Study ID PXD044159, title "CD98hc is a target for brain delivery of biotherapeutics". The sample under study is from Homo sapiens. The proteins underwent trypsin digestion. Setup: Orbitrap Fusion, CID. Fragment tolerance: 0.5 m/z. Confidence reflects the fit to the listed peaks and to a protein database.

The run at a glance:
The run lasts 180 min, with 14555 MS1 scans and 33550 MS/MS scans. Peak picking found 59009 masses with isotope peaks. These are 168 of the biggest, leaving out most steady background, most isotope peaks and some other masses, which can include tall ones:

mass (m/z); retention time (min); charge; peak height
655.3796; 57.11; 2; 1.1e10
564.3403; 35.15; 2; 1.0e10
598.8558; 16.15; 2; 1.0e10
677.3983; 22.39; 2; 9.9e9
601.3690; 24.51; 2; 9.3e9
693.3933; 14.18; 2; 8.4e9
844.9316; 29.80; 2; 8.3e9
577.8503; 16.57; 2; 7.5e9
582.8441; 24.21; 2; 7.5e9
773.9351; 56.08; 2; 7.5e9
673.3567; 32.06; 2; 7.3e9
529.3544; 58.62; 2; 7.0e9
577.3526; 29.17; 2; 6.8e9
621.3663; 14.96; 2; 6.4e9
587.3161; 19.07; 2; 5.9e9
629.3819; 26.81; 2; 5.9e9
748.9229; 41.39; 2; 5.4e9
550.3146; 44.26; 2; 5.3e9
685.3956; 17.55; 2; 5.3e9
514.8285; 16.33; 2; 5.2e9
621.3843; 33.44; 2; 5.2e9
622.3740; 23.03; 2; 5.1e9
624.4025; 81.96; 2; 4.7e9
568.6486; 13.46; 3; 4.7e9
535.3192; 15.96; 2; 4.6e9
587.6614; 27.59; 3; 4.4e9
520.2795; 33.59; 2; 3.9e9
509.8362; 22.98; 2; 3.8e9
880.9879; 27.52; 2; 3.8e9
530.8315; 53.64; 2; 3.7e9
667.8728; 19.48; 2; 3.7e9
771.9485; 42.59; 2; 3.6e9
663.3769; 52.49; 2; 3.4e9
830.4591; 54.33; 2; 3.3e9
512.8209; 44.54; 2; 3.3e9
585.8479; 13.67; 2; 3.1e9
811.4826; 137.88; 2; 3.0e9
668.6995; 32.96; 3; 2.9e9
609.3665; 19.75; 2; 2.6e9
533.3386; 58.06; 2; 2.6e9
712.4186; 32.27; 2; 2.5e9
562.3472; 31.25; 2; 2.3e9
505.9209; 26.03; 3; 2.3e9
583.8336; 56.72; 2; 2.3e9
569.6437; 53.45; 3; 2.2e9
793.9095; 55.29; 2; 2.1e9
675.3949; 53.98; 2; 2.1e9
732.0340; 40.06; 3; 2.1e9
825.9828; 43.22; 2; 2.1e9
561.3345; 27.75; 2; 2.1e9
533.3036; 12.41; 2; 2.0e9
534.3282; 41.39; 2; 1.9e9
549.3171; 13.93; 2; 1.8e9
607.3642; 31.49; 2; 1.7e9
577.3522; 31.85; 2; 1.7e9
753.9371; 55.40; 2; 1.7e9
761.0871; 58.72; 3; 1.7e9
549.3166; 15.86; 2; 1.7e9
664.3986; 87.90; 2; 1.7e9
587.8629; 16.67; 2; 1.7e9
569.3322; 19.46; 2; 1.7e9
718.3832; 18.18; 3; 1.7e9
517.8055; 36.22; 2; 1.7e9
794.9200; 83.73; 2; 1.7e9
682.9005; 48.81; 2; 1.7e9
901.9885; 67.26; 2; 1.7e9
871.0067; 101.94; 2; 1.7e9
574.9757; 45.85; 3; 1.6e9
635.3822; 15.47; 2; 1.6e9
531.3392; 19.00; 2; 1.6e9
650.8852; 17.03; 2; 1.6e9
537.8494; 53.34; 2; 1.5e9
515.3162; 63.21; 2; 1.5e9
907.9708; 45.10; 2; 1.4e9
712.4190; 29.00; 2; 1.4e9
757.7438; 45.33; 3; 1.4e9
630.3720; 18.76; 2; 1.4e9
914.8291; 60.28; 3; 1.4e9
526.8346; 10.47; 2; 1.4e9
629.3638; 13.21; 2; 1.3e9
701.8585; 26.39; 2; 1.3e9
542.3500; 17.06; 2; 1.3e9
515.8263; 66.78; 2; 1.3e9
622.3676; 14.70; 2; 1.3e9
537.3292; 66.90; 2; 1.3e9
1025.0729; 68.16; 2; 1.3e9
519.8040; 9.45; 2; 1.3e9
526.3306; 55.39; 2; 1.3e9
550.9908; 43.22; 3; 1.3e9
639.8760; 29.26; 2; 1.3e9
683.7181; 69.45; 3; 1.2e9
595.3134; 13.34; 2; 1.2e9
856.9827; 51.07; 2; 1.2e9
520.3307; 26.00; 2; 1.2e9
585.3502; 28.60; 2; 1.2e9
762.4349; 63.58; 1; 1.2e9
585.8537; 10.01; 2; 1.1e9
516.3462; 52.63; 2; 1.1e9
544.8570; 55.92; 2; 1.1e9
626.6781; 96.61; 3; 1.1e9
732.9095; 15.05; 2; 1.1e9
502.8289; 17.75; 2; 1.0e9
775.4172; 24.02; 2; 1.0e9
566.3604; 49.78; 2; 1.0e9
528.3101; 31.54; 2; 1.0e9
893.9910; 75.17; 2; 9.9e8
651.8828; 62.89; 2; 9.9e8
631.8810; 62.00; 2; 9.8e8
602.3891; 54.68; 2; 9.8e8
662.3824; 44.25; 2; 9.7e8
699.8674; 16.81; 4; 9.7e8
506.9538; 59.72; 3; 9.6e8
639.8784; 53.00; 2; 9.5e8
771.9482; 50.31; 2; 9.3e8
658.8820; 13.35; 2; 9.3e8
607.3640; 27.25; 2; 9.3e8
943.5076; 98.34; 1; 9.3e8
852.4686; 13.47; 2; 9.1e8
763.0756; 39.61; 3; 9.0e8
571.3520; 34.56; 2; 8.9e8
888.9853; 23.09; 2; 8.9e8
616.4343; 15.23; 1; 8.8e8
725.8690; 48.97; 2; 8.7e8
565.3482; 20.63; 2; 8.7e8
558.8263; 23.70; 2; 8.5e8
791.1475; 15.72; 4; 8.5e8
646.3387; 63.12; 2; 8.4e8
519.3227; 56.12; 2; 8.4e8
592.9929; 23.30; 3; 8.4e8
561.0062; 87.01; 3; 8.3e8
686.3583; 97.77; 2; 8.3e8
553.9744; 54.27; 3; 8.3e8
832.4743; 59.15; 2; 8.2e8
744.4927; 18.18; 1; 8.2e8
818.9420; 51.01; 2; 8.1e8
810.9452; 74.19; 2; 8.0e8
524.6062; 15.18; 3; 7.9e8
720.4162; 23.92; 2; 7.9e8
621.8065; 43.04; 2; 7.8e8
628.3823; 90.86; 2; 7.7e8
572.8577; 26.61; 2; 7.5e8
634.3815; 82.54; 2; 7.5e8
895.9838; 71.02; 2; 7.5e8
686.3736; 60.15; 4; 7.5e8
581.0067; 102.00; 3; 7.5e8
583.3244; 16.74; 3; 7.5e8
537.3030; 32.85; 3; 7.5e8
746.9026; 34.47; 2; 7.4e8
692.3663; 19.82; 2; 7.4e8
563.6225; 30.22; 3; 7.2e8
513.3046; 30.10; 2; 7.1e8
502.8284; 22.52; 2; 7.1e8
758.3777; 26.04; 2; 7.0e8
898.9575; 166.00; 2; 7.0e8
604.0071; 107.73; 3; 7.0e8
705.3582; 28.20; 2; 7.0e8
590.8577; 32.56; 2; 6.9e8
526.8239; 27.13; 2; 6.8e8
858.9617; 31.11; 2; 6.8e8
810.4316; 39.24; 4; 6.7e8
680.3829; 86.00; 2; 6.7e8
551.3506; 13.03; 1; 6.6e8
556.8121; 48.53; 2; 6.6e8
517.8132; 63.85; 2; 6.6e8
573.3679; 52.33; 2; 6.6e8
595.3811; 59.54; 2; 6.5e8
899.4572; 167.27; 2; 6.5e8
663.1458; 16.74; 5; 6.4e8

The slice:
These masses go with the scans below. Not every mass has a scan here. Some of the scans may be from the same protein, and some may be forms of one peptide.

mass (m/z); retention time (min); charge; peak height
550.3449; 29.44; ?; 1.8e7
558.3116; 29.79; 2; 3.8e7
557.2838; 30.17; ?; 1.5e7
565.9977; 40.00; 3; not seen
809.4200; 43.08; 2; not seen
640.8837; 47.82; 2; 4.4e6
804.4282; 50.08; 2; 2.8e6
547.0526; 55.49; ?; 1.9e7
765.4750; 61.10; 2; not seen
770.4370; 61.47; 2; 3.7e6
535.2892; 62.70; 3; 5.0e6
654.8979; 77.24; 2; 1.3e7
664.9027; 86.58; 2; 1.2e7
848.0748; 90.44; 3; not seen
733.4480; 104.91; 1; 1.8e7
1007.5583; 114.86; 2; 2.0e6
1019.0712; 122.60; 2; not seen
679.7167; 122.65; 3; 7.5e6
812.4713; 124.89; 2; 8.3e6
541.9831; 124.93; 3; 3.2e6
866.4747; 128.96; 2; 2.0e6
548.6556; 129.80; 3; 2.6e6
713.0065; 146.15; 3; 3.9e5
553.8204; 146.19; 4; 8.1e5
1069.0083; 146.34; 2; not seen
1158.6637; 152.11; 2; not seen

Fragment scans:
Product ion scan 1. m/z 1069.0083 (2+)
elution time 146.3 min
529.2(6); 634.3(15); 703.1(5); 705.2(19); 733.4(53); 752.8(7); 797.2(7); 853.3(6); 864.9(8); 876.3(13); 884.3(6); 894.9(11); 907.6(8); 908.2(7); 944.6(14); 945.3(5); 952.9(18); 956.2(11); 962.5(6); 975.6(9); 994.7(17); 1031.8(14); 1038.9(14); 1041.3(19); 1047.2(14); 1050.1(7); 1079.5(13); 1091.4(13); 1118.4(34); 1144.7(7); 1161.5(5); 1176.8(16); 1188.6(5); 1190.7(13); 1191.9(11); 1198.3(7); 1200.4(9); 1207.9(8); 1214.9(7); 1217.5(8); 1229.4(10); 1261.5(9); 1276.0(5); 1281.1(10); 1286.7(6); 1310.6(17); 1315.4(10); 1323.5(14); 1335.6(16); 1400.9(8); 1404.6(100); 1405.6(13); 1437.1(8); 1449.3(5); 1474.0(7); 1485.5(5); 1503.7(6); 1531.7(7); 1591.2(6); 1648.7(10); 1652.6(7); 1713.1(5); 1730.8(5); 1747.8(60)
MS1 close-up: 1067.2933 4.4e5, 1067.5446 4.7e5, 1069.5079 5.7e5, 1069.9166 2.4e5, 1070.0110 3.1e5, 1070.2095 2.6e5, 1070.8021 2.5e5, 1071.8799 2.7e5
Peak identities:
1404.6 → y11
1747.8 → y14
733.4 → b4
634.3 → b3
1405.6 → y11 13C
876.3 → y6
1261.5 → b9
1652.6 → b12
1503.7 → y12
1161.5 → y9-H2O
1485.5 → y12-H2O
1730.8 → y14-NH3
Top hit: [TMT6plex]-C[Carbamidomethyl]PFVPQMGDEVYYFR
Estimated probability: 0.90

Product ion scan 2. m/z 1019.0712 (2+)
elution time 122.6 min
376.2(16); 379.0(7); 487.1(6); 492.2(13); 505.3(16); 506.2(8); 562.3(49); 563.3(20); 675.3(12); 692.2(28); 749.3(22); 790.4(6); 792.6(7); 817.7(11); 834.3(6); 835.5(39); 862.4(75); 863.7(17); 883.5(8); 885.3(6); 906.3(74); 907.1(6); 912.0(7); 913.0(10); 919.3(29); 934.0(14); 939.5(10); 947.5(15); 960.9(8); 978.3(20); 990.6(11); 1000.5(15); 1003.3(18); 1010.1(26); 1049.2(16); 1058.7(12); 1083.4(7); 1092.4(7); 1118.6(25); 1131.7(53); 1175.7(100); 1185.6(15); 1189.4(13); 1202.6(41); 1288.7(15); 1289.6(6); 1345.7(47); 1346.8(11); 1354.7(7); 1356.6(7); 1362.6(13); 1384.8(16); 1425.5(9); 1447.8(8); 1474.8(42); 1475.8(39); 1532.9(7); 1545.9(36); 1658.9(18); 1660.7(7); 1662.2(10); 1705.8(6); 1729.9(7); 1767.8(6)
Peak identities:
1175.7 → y9
862.4 → b9
906.3 → y6
1131.7 → b12
562.3 → y3
1345.7 → y11
1474.8 → y12
1202.6 → b13
835.5 → y5
1545.9 → y13
919.3 → b10
692.2 → b7
1010.1 → precursor-H2O²⁺
1118.6 → y8
749.3 → b8
1658.9 → y14
376.2 → y1
505.3 → y2
1288.7 → y10
1000.5 → b11-H2O
934.0 → y16²⁺
1362.6 → b14
492.2 → b5
675.3 → y4
1346.8 → y11 13C
990.6 → a11
1447.8 → a15
1729.9 → y15
379.0 → b4
1532.9 → b16
1289.6 → y10 13C
487.1 → y2-H2O
834.3 → a9
Top hit: VAHALAEGLGVIAC[Carbamidomethyl]IGEK[TMT6plex]
Estimated probability: 0.99

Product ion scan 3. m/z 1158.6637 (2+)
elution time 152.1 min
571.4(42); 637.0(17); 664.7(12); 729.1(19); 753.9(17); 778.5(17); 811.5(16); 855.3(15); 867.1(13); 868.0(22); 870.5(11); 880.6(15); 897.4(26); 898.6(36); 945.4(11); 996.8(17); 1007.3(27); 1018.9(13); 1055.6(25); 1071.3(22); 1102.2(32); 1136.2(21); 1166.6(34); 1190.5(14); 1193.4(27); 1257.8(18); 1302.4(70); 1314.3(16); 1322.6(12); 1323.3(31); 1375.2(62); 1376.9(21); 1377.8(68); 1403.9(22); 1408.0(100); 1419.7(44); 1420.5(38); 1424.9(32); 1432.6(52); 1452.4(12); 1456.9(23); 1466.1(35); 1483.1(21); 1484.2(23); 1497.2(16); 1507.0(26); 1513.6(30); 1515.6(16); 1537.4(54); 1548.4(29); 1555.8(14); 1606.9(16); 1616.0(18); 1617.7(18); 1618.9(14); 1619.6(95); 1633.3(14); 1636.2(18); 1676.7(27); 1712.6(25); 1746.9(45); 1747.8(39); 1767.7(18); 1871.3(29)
Peak identities:
1746.9 → b16
1419.7 → y12
1747.8 → b16 13C
897.4 → b7
1617.7 → b15 or y14
778.5 → b6-H2O
1322.6 → y11
Top hit: [TMT6plex]-DSGPLPTPPGVSLLGEPPK[TMT6plex]
Estimated probability: 0.60

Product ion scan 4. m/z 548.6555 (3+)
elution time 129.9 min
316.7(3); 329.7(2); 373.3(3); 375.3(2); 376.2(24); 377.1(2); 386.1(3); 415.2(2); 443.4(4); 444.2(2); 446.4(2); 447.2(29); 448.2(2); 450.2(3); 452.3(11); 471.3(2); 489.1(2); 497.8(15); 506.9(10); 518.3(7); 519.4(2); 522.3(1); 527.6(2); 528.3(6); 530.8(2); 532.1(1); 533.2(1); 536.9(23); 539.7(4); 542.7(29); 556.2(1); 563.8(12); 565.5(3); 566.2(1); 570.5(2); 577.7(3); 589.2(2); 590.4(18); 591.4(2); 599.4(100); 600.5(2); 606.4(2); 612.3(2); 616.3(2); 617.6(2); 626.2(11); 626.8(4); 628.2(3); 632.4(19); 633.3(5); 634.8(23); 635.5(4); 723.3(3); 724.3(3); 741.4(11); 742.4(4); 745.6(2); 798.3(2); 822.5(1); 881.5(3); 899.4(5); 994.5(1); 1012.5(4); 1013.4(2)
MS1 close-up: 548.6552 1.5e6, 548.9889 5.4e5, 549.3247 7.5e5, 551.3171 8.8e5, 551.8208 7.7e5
Peak identities:
599.4 → b12²⁺
542.7 → precursor-H2O³⁺
447.2 → y2
376.2 → y1
634.8 → b13²⁺
632.4 → y4
590.4 → b12-H2O²⁺
497.8 → b10-H2O²⁺
563.8 → b11²⁺
741.4 → b7
452.3 → y7²⁺
506.9 → b10²⁺
518.3 → y3
899.4 → b9
633.3 → y4 13C
1012.5 → b10
742.4 → b7 13C
628.2 → b6
565.5 → y9²⁺
386.1 → b4
316.7 → y4²⁺
450.2 → b9²⁺
723.3 → b7-H2O
373.3 → y5²⁺
881.5 → b9-H2O
377.1 → y1 13C
448.2 → y2 13C
798.3 → b8
1013.4 → b10 13C
519.4 → y3 13C
Top hit: QSLGELIGTLNAAK[TMT6plex]
Estimated probability: 0.99

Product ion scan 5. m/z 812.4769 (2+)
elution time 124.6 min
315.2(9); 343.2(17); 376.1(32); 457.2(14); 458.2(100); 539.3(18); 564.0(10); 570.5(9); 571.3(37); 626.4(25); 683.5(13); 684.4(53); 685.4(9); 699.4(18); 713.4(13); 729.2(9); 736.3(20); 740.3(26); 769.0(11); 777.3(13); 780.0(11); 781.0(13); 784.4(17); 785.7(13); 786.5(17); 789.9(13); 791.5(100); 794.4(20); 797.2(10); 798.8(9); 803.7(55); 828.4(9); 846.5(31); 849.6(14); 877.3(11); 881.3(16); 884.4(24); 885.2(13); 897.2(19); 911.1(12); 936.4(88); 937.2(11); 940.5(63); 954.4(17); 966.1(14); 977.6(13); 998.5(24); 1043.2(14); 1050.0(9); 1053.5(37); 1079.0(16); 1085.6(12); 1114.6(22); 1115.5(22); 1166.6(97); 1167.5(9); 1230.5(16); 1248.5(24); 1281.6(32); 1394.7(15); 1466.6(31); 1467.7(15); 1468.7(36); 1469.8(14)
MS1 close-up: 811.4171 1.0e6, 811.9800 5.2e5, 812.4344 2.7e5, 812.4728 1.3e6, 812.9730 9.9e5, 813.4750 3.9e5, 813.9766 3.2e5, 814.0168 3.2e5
Peak identities:
458.2 → b2
1166.6 → y8
940.5 → y6
803.7 → precursor-H2O²⁺
684.4 → b4
1053.5 → y7
571.3 → b3
1281.6 → y9
376.1 → y1
740.3 → y4
626.4 → y3
998.5 → b7
1248.5 → b9
884.4 → b6
539.3 → y2
343.2 → b1
1230.5 → b9-H2O
1085.6 → b8
1167.5 → y8 13C
685.4 → b4 13C
315.2 → a1
Top hit: [TMT6plex]-LDLLEANSYK[TMT6plex]
Estimated probability: 0.90

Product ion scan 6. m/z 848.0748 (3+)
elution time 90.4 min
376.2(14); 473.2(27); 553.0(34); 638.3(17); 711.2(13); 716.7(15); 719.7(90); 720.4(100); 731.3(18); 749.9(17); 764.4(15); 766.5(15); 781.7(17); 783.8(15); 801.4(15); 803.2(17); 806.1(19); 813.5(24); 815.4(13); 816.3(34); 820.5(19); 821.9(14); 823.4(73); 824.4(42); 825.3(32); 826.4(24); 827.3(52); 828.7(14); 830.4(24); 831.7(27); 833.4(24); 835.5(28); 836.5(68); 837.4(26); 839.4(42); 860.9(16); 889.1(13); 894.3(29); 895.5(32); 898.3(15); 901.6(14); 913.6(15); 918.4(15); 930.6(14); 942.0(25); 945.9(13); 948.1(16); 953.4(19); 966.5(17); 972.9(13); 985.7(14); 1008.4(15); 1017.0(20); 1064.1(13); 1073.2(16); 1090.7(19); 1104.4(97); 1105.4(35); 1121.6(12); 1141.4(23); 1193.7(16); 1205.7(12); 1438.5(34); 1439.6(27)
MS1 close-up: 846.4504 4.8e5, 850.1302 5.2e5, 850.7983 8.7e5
Peak identities:
1104.4 → y10
719.7 → b10²⁺
823.4 → y7
824.4 → y7 13C
1105.4 → y10 13C
553.0 → y10²⁺
1438.5 → b10
894.3 → y8
1439.6 → b10 13C
1141.4 → b18²⁺
1017.0 → b16²⁺
1090.7 → b17²⁺
731.3 → b4
638.3 → y5
860.9 → b13²⁺
766.5 → y6
889.1 → b14²⁺
1205.7 → y11
Top hit: [TMT6plex]-EC[Carbamidomethyl]LVC[Carbamidomethyl]TGC[Carbamidomethyl]QTPLAGQQFTSR
Estimated probability: 0.90

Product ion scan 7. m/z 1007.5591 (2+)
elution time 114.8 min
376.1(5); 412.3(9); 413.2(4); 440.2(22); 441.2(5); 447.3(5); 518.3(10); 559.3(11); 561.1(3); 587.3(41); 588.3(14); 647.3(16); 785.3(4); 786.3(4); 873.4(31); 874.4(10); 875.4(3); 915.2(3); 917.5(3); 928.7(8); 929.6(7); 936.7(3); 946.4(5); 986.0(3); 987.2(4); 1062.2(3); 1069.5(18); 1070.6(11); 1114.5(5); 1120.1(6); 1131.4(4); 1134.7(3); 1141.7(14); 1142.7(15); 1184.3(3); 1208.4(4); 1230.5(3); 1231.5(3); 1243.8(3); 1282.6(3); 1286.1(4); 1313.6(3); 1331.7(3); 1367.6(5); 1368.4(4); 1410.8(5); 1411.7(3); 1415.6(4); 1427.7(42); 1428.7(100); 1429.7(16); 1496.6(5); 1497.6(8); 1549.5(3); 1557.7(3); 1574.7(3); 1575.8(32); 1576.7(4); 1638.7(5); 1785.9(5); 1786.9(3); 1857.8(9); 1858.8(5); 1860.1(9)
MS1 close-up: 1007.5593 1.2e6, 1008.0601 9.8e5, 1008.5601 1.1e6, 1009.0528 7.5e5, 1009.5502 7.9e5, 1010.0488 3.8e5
Peak identities:
1427.7 → y11
587.3 → b3
873.4 → y6
440.2 → b2
1069.5 → y8
647.3 → y4
588.3 → b3 13C
1141.7 → b8
1070.6 → y8 13C
559.3 → a3
518.3 → y3
874.4 → y6 13C
412.3 → a2
1638.7 → b13
1496.6 → b11
1367.6 → b10
376.1 → y1
447.3 → y2
441.2 → b2 13C
1368.4 → b10 13C
785.3 → b5
1557.7 → y12-NH3
917.5 → a6
1313.6 → y10-NH3
1574.7 → y12
Top hit: [TMT6plex]-PLFPTC[Carbamidomethyl]PVPEEAAK[TMT6plex]
Estimated probability: 0.99

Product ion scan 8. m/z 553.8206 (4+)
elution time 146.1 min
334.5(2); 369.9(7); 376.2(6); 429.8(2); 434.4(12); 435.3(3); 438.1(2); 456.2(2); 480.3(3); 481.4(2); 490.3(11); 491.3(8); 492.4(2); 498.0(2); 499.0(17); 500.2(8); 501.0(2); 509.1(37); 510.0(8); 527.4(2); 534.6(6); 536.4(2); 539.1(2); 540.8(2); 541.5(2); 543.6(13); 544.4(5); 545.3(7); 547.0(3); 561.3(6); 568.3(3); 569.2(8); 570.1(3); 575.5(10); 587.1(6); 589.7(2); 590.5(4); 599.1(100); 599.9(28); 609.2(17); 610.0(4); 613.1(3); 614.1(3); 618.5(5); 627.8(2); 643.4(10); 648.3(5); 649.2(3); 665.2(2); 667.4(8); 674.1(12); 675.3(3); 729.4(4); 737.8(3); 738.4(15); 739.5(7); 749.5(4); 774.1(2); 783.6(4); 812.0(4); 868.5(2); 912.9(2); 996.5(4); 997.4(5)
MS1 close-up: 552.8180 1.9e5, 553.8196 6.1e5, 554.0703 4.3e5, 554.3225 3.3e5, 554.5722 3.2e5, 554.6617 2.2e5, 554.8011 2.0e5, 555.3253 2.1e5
Peak identities:
599.1 → b9²⁺
509.1 → y8²⁺
609.2 → y10²⁺
499.0 → b7²⁺
738.4 → b5
434.4 → b6²⁺
490.3 → y2
667.4 → b4
739.5 → b5 13C
376.2 → y1
561.3 → y3
648.3 → y4
996.5 → b7
749.5 → y5
568.3 → b3
Top hit: [TMT6plex]-LPQVAEEISGPLTSANK[TMT6plex]
Estimated probability: 0.99

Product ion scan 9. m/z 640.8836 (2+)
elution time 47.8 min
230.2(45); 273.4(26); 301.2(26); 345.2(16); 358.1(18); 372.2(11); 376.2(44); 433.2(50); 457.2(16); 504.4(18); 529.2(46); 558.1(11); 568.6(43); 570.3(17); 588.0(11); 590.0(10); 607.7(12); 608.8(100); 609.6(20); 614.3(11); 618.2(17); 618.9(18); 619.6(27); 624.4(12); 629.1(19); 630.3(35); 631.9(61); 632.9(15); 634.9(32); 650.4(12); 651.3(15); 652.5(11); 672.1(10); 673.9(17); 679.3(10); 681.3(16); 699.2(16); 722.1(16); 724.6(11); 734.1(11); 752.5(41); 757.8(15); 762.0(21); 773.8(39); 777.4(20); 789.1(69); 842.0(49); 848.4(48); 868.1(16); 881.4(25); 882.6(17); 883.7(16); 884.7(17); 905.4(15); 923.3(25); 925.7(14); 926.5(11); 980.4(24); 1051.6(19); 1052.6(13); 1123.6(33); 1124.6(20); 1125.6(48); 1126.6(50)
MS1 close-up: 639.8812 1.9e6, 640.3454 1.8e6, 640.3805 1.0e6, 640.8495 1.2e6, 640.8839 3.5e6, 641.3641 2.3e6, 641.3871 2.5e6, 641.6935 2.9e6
Peak identities:
631.9 → precursor-H2O²⁺
529.2 → b3
376.2 → y1
752.5 → y4
630.3 → b4
301.2 → b1
881.4 → y5
980.4 → y6
777.4 → b5
504.4 → y2
882.6 → y5 13C
651.3 → y3
905.4 → b6
372.2 → a2
Top hit: [TMT6plex]-AVETFQK[TMT6plex]
Estimated probability: 0.99

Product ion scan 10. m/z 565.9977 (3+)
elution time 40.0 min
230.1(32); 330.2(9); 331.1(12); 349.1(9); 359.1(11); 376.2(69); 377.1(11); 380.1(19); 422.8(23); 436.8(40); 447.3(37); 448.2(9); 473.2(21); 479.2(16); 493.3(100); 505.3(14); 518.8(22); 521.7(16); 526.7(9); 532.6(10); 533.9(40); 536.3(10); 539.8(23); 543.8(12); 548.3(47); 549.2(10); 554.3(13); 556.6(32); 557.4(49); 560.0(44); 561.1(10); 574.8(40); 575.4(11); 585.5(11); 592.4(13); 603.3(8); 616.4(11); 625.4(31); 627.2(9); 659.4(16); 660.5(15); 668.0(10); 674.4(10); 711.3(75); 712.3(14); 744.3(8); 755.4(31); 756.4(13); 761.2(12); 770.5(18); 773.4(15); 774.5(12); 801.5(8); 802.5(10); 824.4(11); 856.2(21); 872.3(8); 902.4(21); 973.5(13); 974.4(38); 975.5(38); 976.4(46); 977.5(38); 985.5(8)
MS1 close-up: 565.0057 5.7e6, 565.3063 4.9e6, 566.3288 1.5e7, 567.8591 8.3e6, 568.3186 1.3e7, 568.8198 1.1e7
Peak identities:
493.3 → b7²⁺
711.3 → y4
376.2 → y1
548.3 → y3
560.0 → precursor-H2O³⁺
436.8 → b6²⁺
574.8 → b8²⁺
447.3 → y2
625.4 → b9²⁺
473.2 → a2
380.1 → b5²⁺
712.3 → y4 13C
377.1 → y1 13C
824.4 → y5
549.2 → y3 13C
448.2 → y2 13C
872.3 → b6
985.5 → b7
Top hit: [TMT6plex]-RDGSNIIYTAK[TMT6plex]
Estimated probability: 0.99

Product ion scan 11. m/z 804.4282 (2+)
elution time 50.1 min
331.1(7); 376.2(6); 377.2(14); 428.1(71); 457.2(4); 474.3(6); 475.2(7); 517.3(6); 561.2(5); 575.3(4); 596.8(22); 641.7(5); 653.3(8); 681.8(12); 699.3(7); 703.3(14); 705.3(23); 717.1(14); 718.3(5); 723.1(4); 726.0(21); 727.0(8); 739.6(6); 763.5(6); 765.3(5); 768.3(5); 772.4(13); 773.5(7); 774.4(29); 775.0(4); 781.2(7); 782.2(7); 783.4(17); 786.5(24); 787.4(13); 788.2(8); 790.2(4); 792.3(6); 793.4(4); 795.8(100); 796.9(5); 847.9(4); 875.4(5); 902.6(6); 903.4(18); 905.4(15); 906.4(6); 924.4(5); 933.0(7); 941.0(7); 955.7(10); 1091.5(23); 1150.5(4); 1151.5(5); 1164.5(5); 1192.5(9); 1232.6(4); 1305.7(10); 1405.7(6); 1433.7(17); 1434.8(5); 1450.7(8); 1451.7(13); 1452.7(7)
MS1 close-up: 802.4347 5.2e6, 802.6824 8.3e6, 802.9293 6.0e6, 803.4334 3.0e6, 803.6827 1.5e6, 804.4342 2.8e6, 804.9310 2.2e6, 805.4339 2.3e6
Peak identities:
795.8 → precursor-H2O²⁺
774.4 → b5
705.3 → y7
1091.5 → y11
596.8 → b9²⁺
903.4 → b6
1433.7 → b12
905.4 → y9
703.3 → b4
681.8 → b11²⁺
1305.7 → b10
1192.5 → b9
1405.7 → a12
906.4 → y9 13C
517.3 → b2
1164.5 → a9
1434.8 → b12 13C
875.4 → a6
Top hit: [TMT6plex]-MRGEAEAFAIGAR
Estimated probability: 0.99

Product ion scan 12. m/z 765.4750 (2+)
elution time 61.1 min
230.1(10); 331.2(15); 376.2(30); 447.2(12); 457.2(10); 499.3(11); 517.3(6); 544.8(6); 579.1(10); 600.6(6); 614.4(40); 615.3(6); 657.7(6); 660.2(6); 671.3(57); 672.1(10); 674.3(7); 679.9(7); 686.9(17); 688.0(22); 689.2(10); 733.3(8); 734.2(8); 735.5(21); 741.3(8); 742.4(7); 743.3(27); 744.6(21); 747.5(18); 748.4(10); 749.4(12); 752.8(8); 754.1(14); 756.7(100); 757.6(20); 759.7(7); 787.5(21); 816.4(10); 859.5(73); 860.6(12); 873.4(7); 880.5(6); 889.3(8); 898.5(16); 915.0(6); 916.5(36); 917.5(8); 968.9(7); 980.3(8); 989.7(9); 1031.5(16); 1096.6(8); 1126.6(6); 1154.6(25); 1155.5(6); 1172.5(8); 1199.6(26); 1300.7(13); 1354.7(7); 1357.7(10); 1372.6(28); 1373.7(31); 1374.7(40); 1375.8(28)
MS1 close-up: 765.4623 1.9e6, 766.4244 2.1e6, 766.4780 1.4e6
Peak identities:
756.7 → precursor-H2O²⁺
614.4 → b3
916.5 → y6
376.2 → y1
743.3 → b4
1154.6 → b8
787.5 → y5
1031.5 → y7
898.5 → y6-H2O
447.2 → y2
499.3 → b2
917.5 → y6 13C
674.3 → y4
615.3 → b3 13C
1126.6 → a8
1155.5 → b8 13C
Top hit: [TMT6plex]-LRDEINLAK[TMT6plex]
Estimated probability: 0.99

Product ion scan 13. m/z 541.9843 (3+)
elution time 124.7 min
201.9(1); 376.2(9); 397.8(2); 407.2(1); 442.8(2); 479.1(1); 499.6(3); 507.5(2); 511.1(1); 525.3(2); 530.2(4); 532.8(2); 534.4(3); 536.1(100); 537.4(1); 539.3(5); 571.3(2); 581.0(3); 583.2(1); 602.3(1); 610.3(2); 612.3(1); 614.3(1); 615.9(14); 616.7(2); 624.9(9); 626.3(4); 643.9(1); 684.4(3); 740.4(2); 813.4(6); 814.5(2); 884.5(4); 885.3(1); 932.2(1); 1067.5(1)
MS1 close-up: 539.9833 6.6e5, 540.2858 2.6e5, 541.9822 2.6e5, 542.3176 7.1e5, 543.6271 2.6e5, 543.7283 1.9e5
The same neutral mass as scan 5, in a different charge state and at about the same time. Shared peaks include that scan's b3, b4, b6, y1, y2, y3 and y4.
Peak identities:
536.1 → precursor-H2O³⁺
615.9 → b9-H2O²⁺
376.2 → y1
624.9 → b9²⁺
813.4 → b5
539.3 → y2
626.3 → y3
884.5 → b6
499.6 → b7²⁺
534.4 → b8-H2O²⁺
684.4 → b4
740.4 → y4
571.3 → b3
814.5 → b5 13C
885.3 → b6 13C
Top hit: [TMT6plex]-LDLLEANSYK[TMT6plex]
Estimated probability: 0.99

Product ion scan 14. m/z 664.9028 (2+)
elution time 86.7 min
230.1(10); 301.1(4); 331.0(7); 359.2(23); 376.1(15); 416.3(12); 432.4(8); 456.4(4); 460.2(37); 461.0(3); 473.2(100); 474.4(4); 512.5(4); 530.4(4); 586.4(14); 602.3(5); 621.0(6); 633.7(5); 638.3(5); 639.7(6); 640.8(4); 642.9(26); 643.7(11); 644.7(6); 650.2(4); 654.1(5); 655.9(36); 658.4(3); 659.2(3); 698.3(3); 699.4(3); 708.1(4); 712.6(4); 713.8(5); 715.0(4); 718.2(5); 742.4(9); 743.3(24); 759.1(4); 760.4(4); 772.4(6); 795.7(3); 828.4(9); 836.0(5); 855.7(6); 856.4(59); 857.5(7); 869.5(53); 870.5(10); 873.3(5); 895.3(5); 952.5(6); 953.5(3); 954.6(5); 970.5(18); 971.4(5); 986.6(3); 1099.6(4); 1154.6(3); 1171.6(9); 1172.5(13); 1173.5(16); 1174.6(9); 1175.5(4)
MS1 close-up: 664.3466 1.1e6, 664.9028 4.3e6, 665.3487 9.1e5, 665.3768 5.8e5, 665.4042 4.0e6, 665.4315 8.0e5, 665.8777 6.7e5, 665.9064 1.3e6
Peak identities:
473.2 → y2
856.4 → b5
869.5 → y5
460.2 → b2
655.9 → precursor-H2O²⁺
743.3 → b4
359.2 → b1
970.5 → y6
376.1 → y1
586.4 → y3
870.5 → y5 13C
828.4 → a5
857.5 → b5 13C
772.4 → y4
952.5 → y6-H2O
971.4 → y6 13C
474.4 → y2 13C
461.0 → b2 13C
Top hit: [TMT6plex]-ETPWLPK[TMT6plex]
Estimated probability: 0.99

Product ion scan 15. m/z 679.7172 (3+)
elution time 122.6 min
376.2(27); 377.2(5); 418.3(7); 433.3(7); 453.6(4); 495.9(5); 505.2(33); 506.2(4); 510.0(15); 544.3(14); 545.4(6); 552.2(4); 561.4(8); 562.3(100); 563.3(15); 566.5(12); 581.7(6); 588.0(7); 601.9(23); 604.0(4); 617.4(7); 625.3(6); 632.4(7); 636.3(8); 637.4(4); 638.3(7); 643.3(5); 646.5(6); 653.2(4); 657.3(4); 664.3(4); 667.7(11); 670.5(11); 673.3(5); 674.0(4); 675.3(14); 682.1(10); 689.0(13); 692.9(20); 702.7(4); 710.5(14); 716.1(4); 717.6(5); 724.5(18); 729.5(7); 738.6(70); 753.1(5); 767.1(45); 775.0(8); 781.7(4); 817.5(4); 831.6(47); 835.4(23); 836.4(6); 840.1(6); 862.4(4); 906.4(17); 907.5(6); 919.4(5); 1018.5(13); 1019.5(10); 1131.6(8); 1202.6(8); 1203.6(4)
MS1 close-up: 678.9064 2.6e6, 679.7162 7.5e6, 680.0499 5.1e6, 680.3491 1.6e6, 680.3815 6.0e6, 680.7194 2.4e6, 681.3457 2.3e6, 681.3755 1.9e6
Same neutral mass as scan 2, at another charge and at about the same time. Recurring here: scan 2's b12, b13, y1, y2, y3, y4, y5 and y6.
Peak identities:
562.3 → y3
738.6 → b15²⁺
831.6 → b17²⁺
767.1 → b16²⁺
505.2 → y2
376.2 → y1
835.4 → y5
601.9 → b13²⁺
906.4 → y6
510.0 → b11²⁺
544.3 → y3-H2O
675.3 → y4
1018.5 → b11
566.5 → b12²⁺
682.1 → b14²⁺
1019.5 → y7
1131.6 → b12
1202.6 → b13
545.4 → y3-H2O 13C
836.4 → y5 13C
907.5 → y6 13C
919.4 → b10
377.2 → y1 13C
506.2 → y2 13C
862.4 → b9
1203.6 → b13 13C
657.3 → y4-H2O
Top hit: VAHALAEGLGVIAC[Carbamidomethyl]IGEK[TMT6plex]
Estimated probability: 0.99

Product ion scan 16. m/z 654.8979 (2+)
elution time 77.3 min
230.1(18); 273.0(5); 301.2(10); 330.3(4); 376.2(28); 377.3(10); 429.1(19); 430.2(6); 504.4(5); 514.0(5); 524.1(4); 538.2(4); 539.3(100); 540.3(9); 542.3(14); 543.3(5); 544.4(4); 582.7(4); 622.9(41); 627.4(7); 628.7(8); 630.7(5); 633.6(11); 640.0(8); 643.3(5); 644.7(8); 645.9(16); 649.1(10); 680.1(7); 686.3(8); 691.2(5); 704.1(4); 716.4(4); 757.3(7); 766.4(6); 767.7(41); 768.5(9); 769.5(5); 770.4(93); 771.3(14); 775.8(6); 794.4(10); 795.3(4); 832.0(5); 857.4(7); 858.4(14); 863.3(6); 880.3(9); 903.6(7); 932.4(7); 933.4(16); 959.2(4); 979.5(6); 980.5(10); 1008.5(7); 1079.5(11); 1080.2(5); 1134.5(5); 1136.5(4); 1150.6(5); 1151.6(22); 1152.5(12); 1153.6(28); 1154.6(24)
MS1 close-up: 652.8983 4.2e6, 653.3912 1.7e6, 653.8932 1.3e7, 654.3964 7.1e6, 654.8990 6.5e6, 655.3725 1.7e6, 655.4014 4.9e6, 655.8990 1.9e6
Peak identities:
539.3 → y2
770.4 → b5
376.2 → y1
429.1 → b2
645.9 → precursor-H2O²⁺
933.4 → b6
771.3 → b5 13C
542.3 → b3
301.2 → b1
377.3 → y1 13C
540.3 → y2 13C
880.3 → y5
1008.5 → y6
627.4 → a4
430.2 → b2 13C
543.3 → b3 13C
Top hit: [TMT6plex]-AQLLDYK[TMT6plex]
Estimated probability: 0.90

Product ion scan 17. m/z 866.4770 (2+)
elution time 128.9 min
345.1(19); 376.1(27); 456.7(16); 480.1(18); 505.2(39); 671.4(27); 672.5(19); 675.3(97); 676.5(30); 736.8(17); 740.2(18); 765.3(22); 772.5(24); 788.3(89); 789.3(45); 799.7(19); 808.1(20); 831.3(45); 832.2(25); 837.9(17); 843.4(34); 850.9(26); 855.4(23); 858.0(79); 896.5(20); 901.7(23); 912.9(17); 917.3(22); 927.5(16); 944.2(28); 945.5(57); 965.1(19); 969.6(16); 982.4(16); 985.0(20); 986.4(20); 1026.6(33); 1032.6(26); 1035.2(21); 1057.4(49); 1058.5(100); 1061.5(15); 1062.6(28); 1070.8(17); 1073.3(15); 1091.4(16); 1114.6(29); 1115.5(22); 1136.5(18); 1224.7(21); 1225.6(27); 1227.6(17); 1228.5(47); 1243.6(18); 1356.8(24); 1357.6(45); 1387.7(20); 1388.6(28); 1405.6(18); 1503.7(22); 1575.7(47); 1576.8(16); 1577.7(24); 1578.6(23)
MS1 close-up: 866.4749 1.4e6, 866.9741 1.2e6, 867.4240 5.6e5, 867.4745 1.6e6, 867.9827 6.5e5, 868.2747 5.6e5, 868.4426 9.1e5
Peak identities:
675.3 → y4
788.3 → y5
1057.4 → b6
789.3 → y5 13C
831.3 → b4
505.2 → y2
676.5 → y4 13C
1114.6 → b7
944.2 → b5
376.1 → y1
671.4 → b3
832.2 → b4 13C
901.7 → y6
1115.5 → b7 13C
1224.7 → y8
1387.7 → y9
345.1 → b1
480.1 → a2
1227.6 → b8
1061.5 → y7
Top hit: [TMT6plex]-DYYC[Carbamidomethyl]ILGIEK[TMT6plex]
Estimated probability: 0.99

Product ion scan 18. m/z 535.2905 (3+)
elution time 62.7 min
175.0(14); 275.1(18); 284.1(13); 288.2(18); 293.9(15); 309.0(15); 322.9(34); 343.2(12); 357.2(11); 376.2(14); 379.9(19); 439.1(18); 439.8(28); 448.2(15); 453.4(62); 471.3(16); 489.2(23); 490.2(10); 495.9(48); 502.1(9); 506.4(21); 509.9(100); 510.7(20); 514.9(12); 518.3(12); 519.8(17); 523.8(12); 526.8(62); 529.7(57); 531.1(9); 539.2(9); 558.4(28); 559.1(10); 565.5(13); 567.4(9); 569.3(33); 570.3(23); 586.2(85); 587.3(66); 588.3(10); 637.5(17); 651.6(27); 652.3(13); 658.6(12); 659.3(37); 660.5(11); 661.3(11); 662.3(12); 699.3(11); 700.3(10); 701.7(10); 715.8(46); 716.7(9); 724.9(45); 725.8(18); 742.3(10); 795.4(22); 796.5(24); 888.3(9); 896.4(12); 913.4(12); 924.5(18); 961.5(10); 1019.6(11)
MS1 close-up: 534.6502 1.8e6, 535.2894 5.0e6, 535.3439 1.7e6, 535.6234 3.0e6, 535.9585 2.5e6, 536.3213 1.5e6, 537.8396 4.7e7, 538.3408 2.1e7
Peak identities:
509.9 → b6²⁺
586.2 → y4
453.4 → b5²⁺
529.7 → precursor-H2O³⁺
715.8 → b9²⁺
322.9 → b3²⁺
558.4 → b7²⁺
651.6 → b8²⁺
489.2 → y3
379.9 → b4²⁺
293.9 → y4²⁺
175.0 → y1
699.3 → y5
490.2 → y3 13C
Top hit: [TMT6plex]-REENFLPWQR
Estimated probability: 0.99

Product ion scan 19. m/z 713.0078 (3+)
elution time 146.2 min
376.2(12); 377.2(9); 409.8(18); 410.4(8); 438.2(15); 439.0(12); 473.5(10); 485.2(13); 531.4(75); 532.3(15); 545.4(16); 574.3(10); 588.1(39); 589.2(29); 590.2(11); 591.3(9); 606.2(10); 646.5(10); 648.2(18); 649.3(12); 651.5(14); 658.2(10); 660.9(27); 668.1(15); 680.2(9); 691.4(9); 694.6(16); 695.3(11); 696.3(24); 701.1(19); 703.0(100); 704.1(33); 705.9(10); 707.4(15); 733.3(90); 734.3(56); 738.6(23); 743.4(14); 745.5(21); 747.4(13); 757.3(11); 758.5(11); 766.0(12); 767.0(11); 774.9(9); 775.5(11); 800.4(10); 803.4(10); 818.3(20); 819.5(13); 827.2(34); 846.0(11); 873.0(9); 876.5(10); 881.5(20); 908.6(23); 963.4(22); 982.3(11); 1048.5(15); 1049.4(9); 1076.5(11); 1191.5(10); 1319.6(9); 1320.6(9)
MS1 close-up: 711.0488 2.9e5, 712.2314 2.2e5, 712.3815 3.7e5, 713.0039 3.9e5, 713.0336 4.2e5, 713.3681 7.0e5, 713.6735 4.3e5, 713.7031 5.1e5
Peak identities:
703.0 → y11²⁺
733.3 → b4
734.3 → b4 13C
827.2 → b12²⁺
908.6 → b13²⁺
745.5 → b11²⁺
648.2 → y4
545.4 → b7²⁺
1048.5 → y8
747.4 → y5
485.2 → y3
876.5 → y6
606.2 → a3
1049.4 → y8 13C
Top hit: [TMT6plex]-C[Carbamidomethyl]PFVPQMGDEVYYFR
Estimated probability: 0.99

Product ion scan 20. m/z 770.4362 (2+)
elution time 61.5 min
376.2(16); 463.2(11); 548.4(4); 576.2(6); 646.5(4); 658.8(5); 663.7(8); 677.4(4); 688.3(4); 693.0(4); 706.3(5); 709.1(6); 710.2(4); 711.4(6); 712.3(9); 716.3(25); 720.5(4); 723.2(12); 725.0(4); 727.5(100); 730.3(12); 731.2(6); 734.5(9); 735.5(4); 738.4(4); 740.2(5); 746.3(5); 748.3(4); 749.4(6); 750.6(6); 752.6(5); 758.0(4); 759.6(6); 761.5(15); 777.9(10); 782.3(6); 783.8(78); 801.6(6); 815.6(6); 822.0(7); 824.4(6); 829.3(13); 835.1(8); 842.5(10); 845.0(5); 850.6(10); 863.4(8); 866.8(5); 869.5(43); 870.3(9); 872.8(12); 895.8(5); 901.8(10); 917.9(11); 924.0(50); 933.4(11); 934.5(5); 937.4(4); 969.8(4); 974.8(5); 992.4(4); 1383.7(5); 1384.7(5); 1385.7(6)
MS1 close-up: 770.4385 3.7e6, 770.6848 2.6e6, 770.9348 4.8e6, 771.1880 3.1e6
Compared with scan 10, this peptide measures about 156.11 Da lighter. Recurring here: scan 10's y1, y3, y4 and y5. Moved by the same mass: that scan's b6 to 716.3 (b5 here), b7 to 829.3 (b6 here).
Peak identities:
716.3 → b5
376.2 → y1
761.5 → precursor-H2O²⁺
829.3 → b6
711.4 → y4
824.4 → y5
688.3 → a5
548.4 → y3
992.4 → b7
937.4 → y6
Top hit: [TMT6plex]-DGSNIIYTAK[TMT6plex]
Estimated probability: 0.90

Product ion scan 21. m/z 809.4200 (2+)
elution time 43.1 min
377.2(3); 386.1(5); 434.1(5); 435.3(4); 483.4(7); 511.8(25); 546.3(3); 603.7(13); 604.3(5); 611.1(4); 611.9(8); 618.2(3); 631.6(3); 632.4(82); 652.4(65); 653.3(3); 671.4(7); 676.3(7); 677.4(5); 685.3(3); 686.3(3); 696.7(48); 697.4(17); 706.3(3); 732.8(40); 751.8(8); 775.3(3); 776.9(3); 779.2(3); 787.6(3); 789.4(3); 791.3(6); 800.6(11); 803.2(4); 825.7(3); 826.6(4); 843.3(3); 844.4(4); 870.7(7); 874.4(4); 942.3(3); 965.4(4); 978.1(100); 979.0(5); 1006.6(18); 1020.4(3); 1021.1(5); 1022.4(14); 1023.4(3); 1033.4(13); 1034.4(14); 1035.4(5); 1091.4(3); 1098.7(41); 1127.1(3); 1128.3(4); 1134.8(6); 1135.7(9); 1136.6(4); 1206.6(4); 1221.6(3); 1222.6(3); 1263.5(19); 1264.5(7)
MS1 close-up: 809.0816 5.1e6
Peak identities:
800.6 → precursor-H2O²⁺
676.3 → b4
706.3 → y6
843.3 → y7
377.2 → b1
942.3 → y8
546.3 → y5
Top hit: [TMT6plex]-FLGEVHC[Carbamidomethyl]GTNVR
Estimated probability: 0.90

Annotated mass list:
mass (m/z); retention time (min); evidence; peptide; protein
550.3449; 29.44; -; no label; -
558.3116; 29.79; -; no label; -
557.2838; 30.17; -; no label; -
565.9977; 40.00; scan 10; [TMT6plex]-RDGSNIIYTAK[TMT6plex]; DNAJB4
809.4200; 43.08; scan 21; [TMT6plex]-FLGEVHC[Carbamidomethyl]GTNVR; PADI2
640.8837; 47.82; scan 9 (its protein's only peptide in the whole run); [TMT6plex]-AVETFQK[TMT6plex]; DNAJC12 (rests on one peptide)
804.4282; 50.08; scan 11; [TMT6plex]-MRGEAEAFAIGAR; FLOT1
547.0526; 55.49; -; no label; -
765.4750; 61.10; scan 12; [TMT6plex]-LRDEINLAK[TMT6plex]; STIM1
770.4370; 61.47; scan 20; [TMT6plex]-DGSNIIYTAK[TMT6plex]; DNAJB4
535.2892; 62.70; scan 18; [TMT6plex]-REENFLPWQR; ENPEP
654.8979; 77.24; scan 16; [TMT6plex]-AQLLDYK[TMT6plex]; ENPEP
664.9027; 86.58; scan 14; [TMT6plex]-ETPWLPK[TMT6plex]; PADI2
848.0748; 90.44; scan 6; [TMT6plex]-EC[Carbamidomethyl]LVC[Carbamidomethyl]TGC[Carbamidomethyl]QTPLAGQQFTSR; FHL3
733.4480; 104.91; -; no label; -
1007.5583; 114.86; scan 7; [TMT6plex]-PLFPTC[Carbamidomethyl]PVPEEAAK[TMT6plex]; SLC7A5 (or a close relative)
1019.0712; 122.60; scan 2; VAHALAEGLGVIAC[Carbamidomethyl]IGEK[TMT6plex]; TPI1
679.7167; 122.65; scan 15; VAHALAEGLGVIAC[Carbamidomethyl]IGEK[TMT6plex]; TPI1
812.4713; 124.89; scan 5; [TMT6plex]-LDLLEANSYK[TMT6plex]; NOSTRIN
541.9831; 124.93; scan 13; [TMT6plex]-LDLLEANSYK[TMT6plex]; NOSTRIN
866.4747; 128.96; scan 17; [TMT6plex]-DYYC[Carbamidomethyl]ILGIEK[TMT6plex]; DNAJB4
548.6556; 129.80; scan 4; QSLGELIGTLNAAK[TMT6plex]; TPI1
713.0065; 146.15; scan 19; [TMT6plex]-C[Carbamidomethyl]PFVPQMGDEVYYFR; PHIP
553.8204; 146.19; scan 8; [TMT6plex]-LPQVAEEISGPLTSANK[TMT6plex]; FLOT1
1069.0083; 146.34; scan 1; [TMT6plex]-C[Carbamidomethyl]PFVPQMGDEVYYFR; PHIP
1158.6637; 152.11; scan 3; [TMT6plex]-DSGPLPTPPGVSLLGEPPK[TMT6plex] (uncertain); RAVER1, if the peptide is right

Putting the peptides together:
- Scans 2, 4 and 15: 2 peptides of Triosephosphate isomerase (TPI1, P60174). These scans cover residues 20-33 and 114-131 of its 249 residues.
- Scans 8 and 11: 2 peptides of Flotillin-1 (FLOT1, O75955). These scans cover residues 318-330 and 361-377 of its 427 residues.
- Scans 10, 17 and 20: 3 peptides of DnaJ homolog subfamily B member 4 (DNAJB4, Q9UDY4). These scans cover residues 4-13 and 245-255 of its 337 residues.
- Scans 14 and 21: 2 peptides of Protein-arginine deiminase type-2 (PADI2, Q9Y2J8). These scans cover residues 158-164 and 641-652 of its 665 residues.
- Scans 16 and 18: 2 peptides of Glutamyl aminopeptidase (ENPEP, Q07075). These scans cover residues 668-674 and 685-694 of its 957 residues.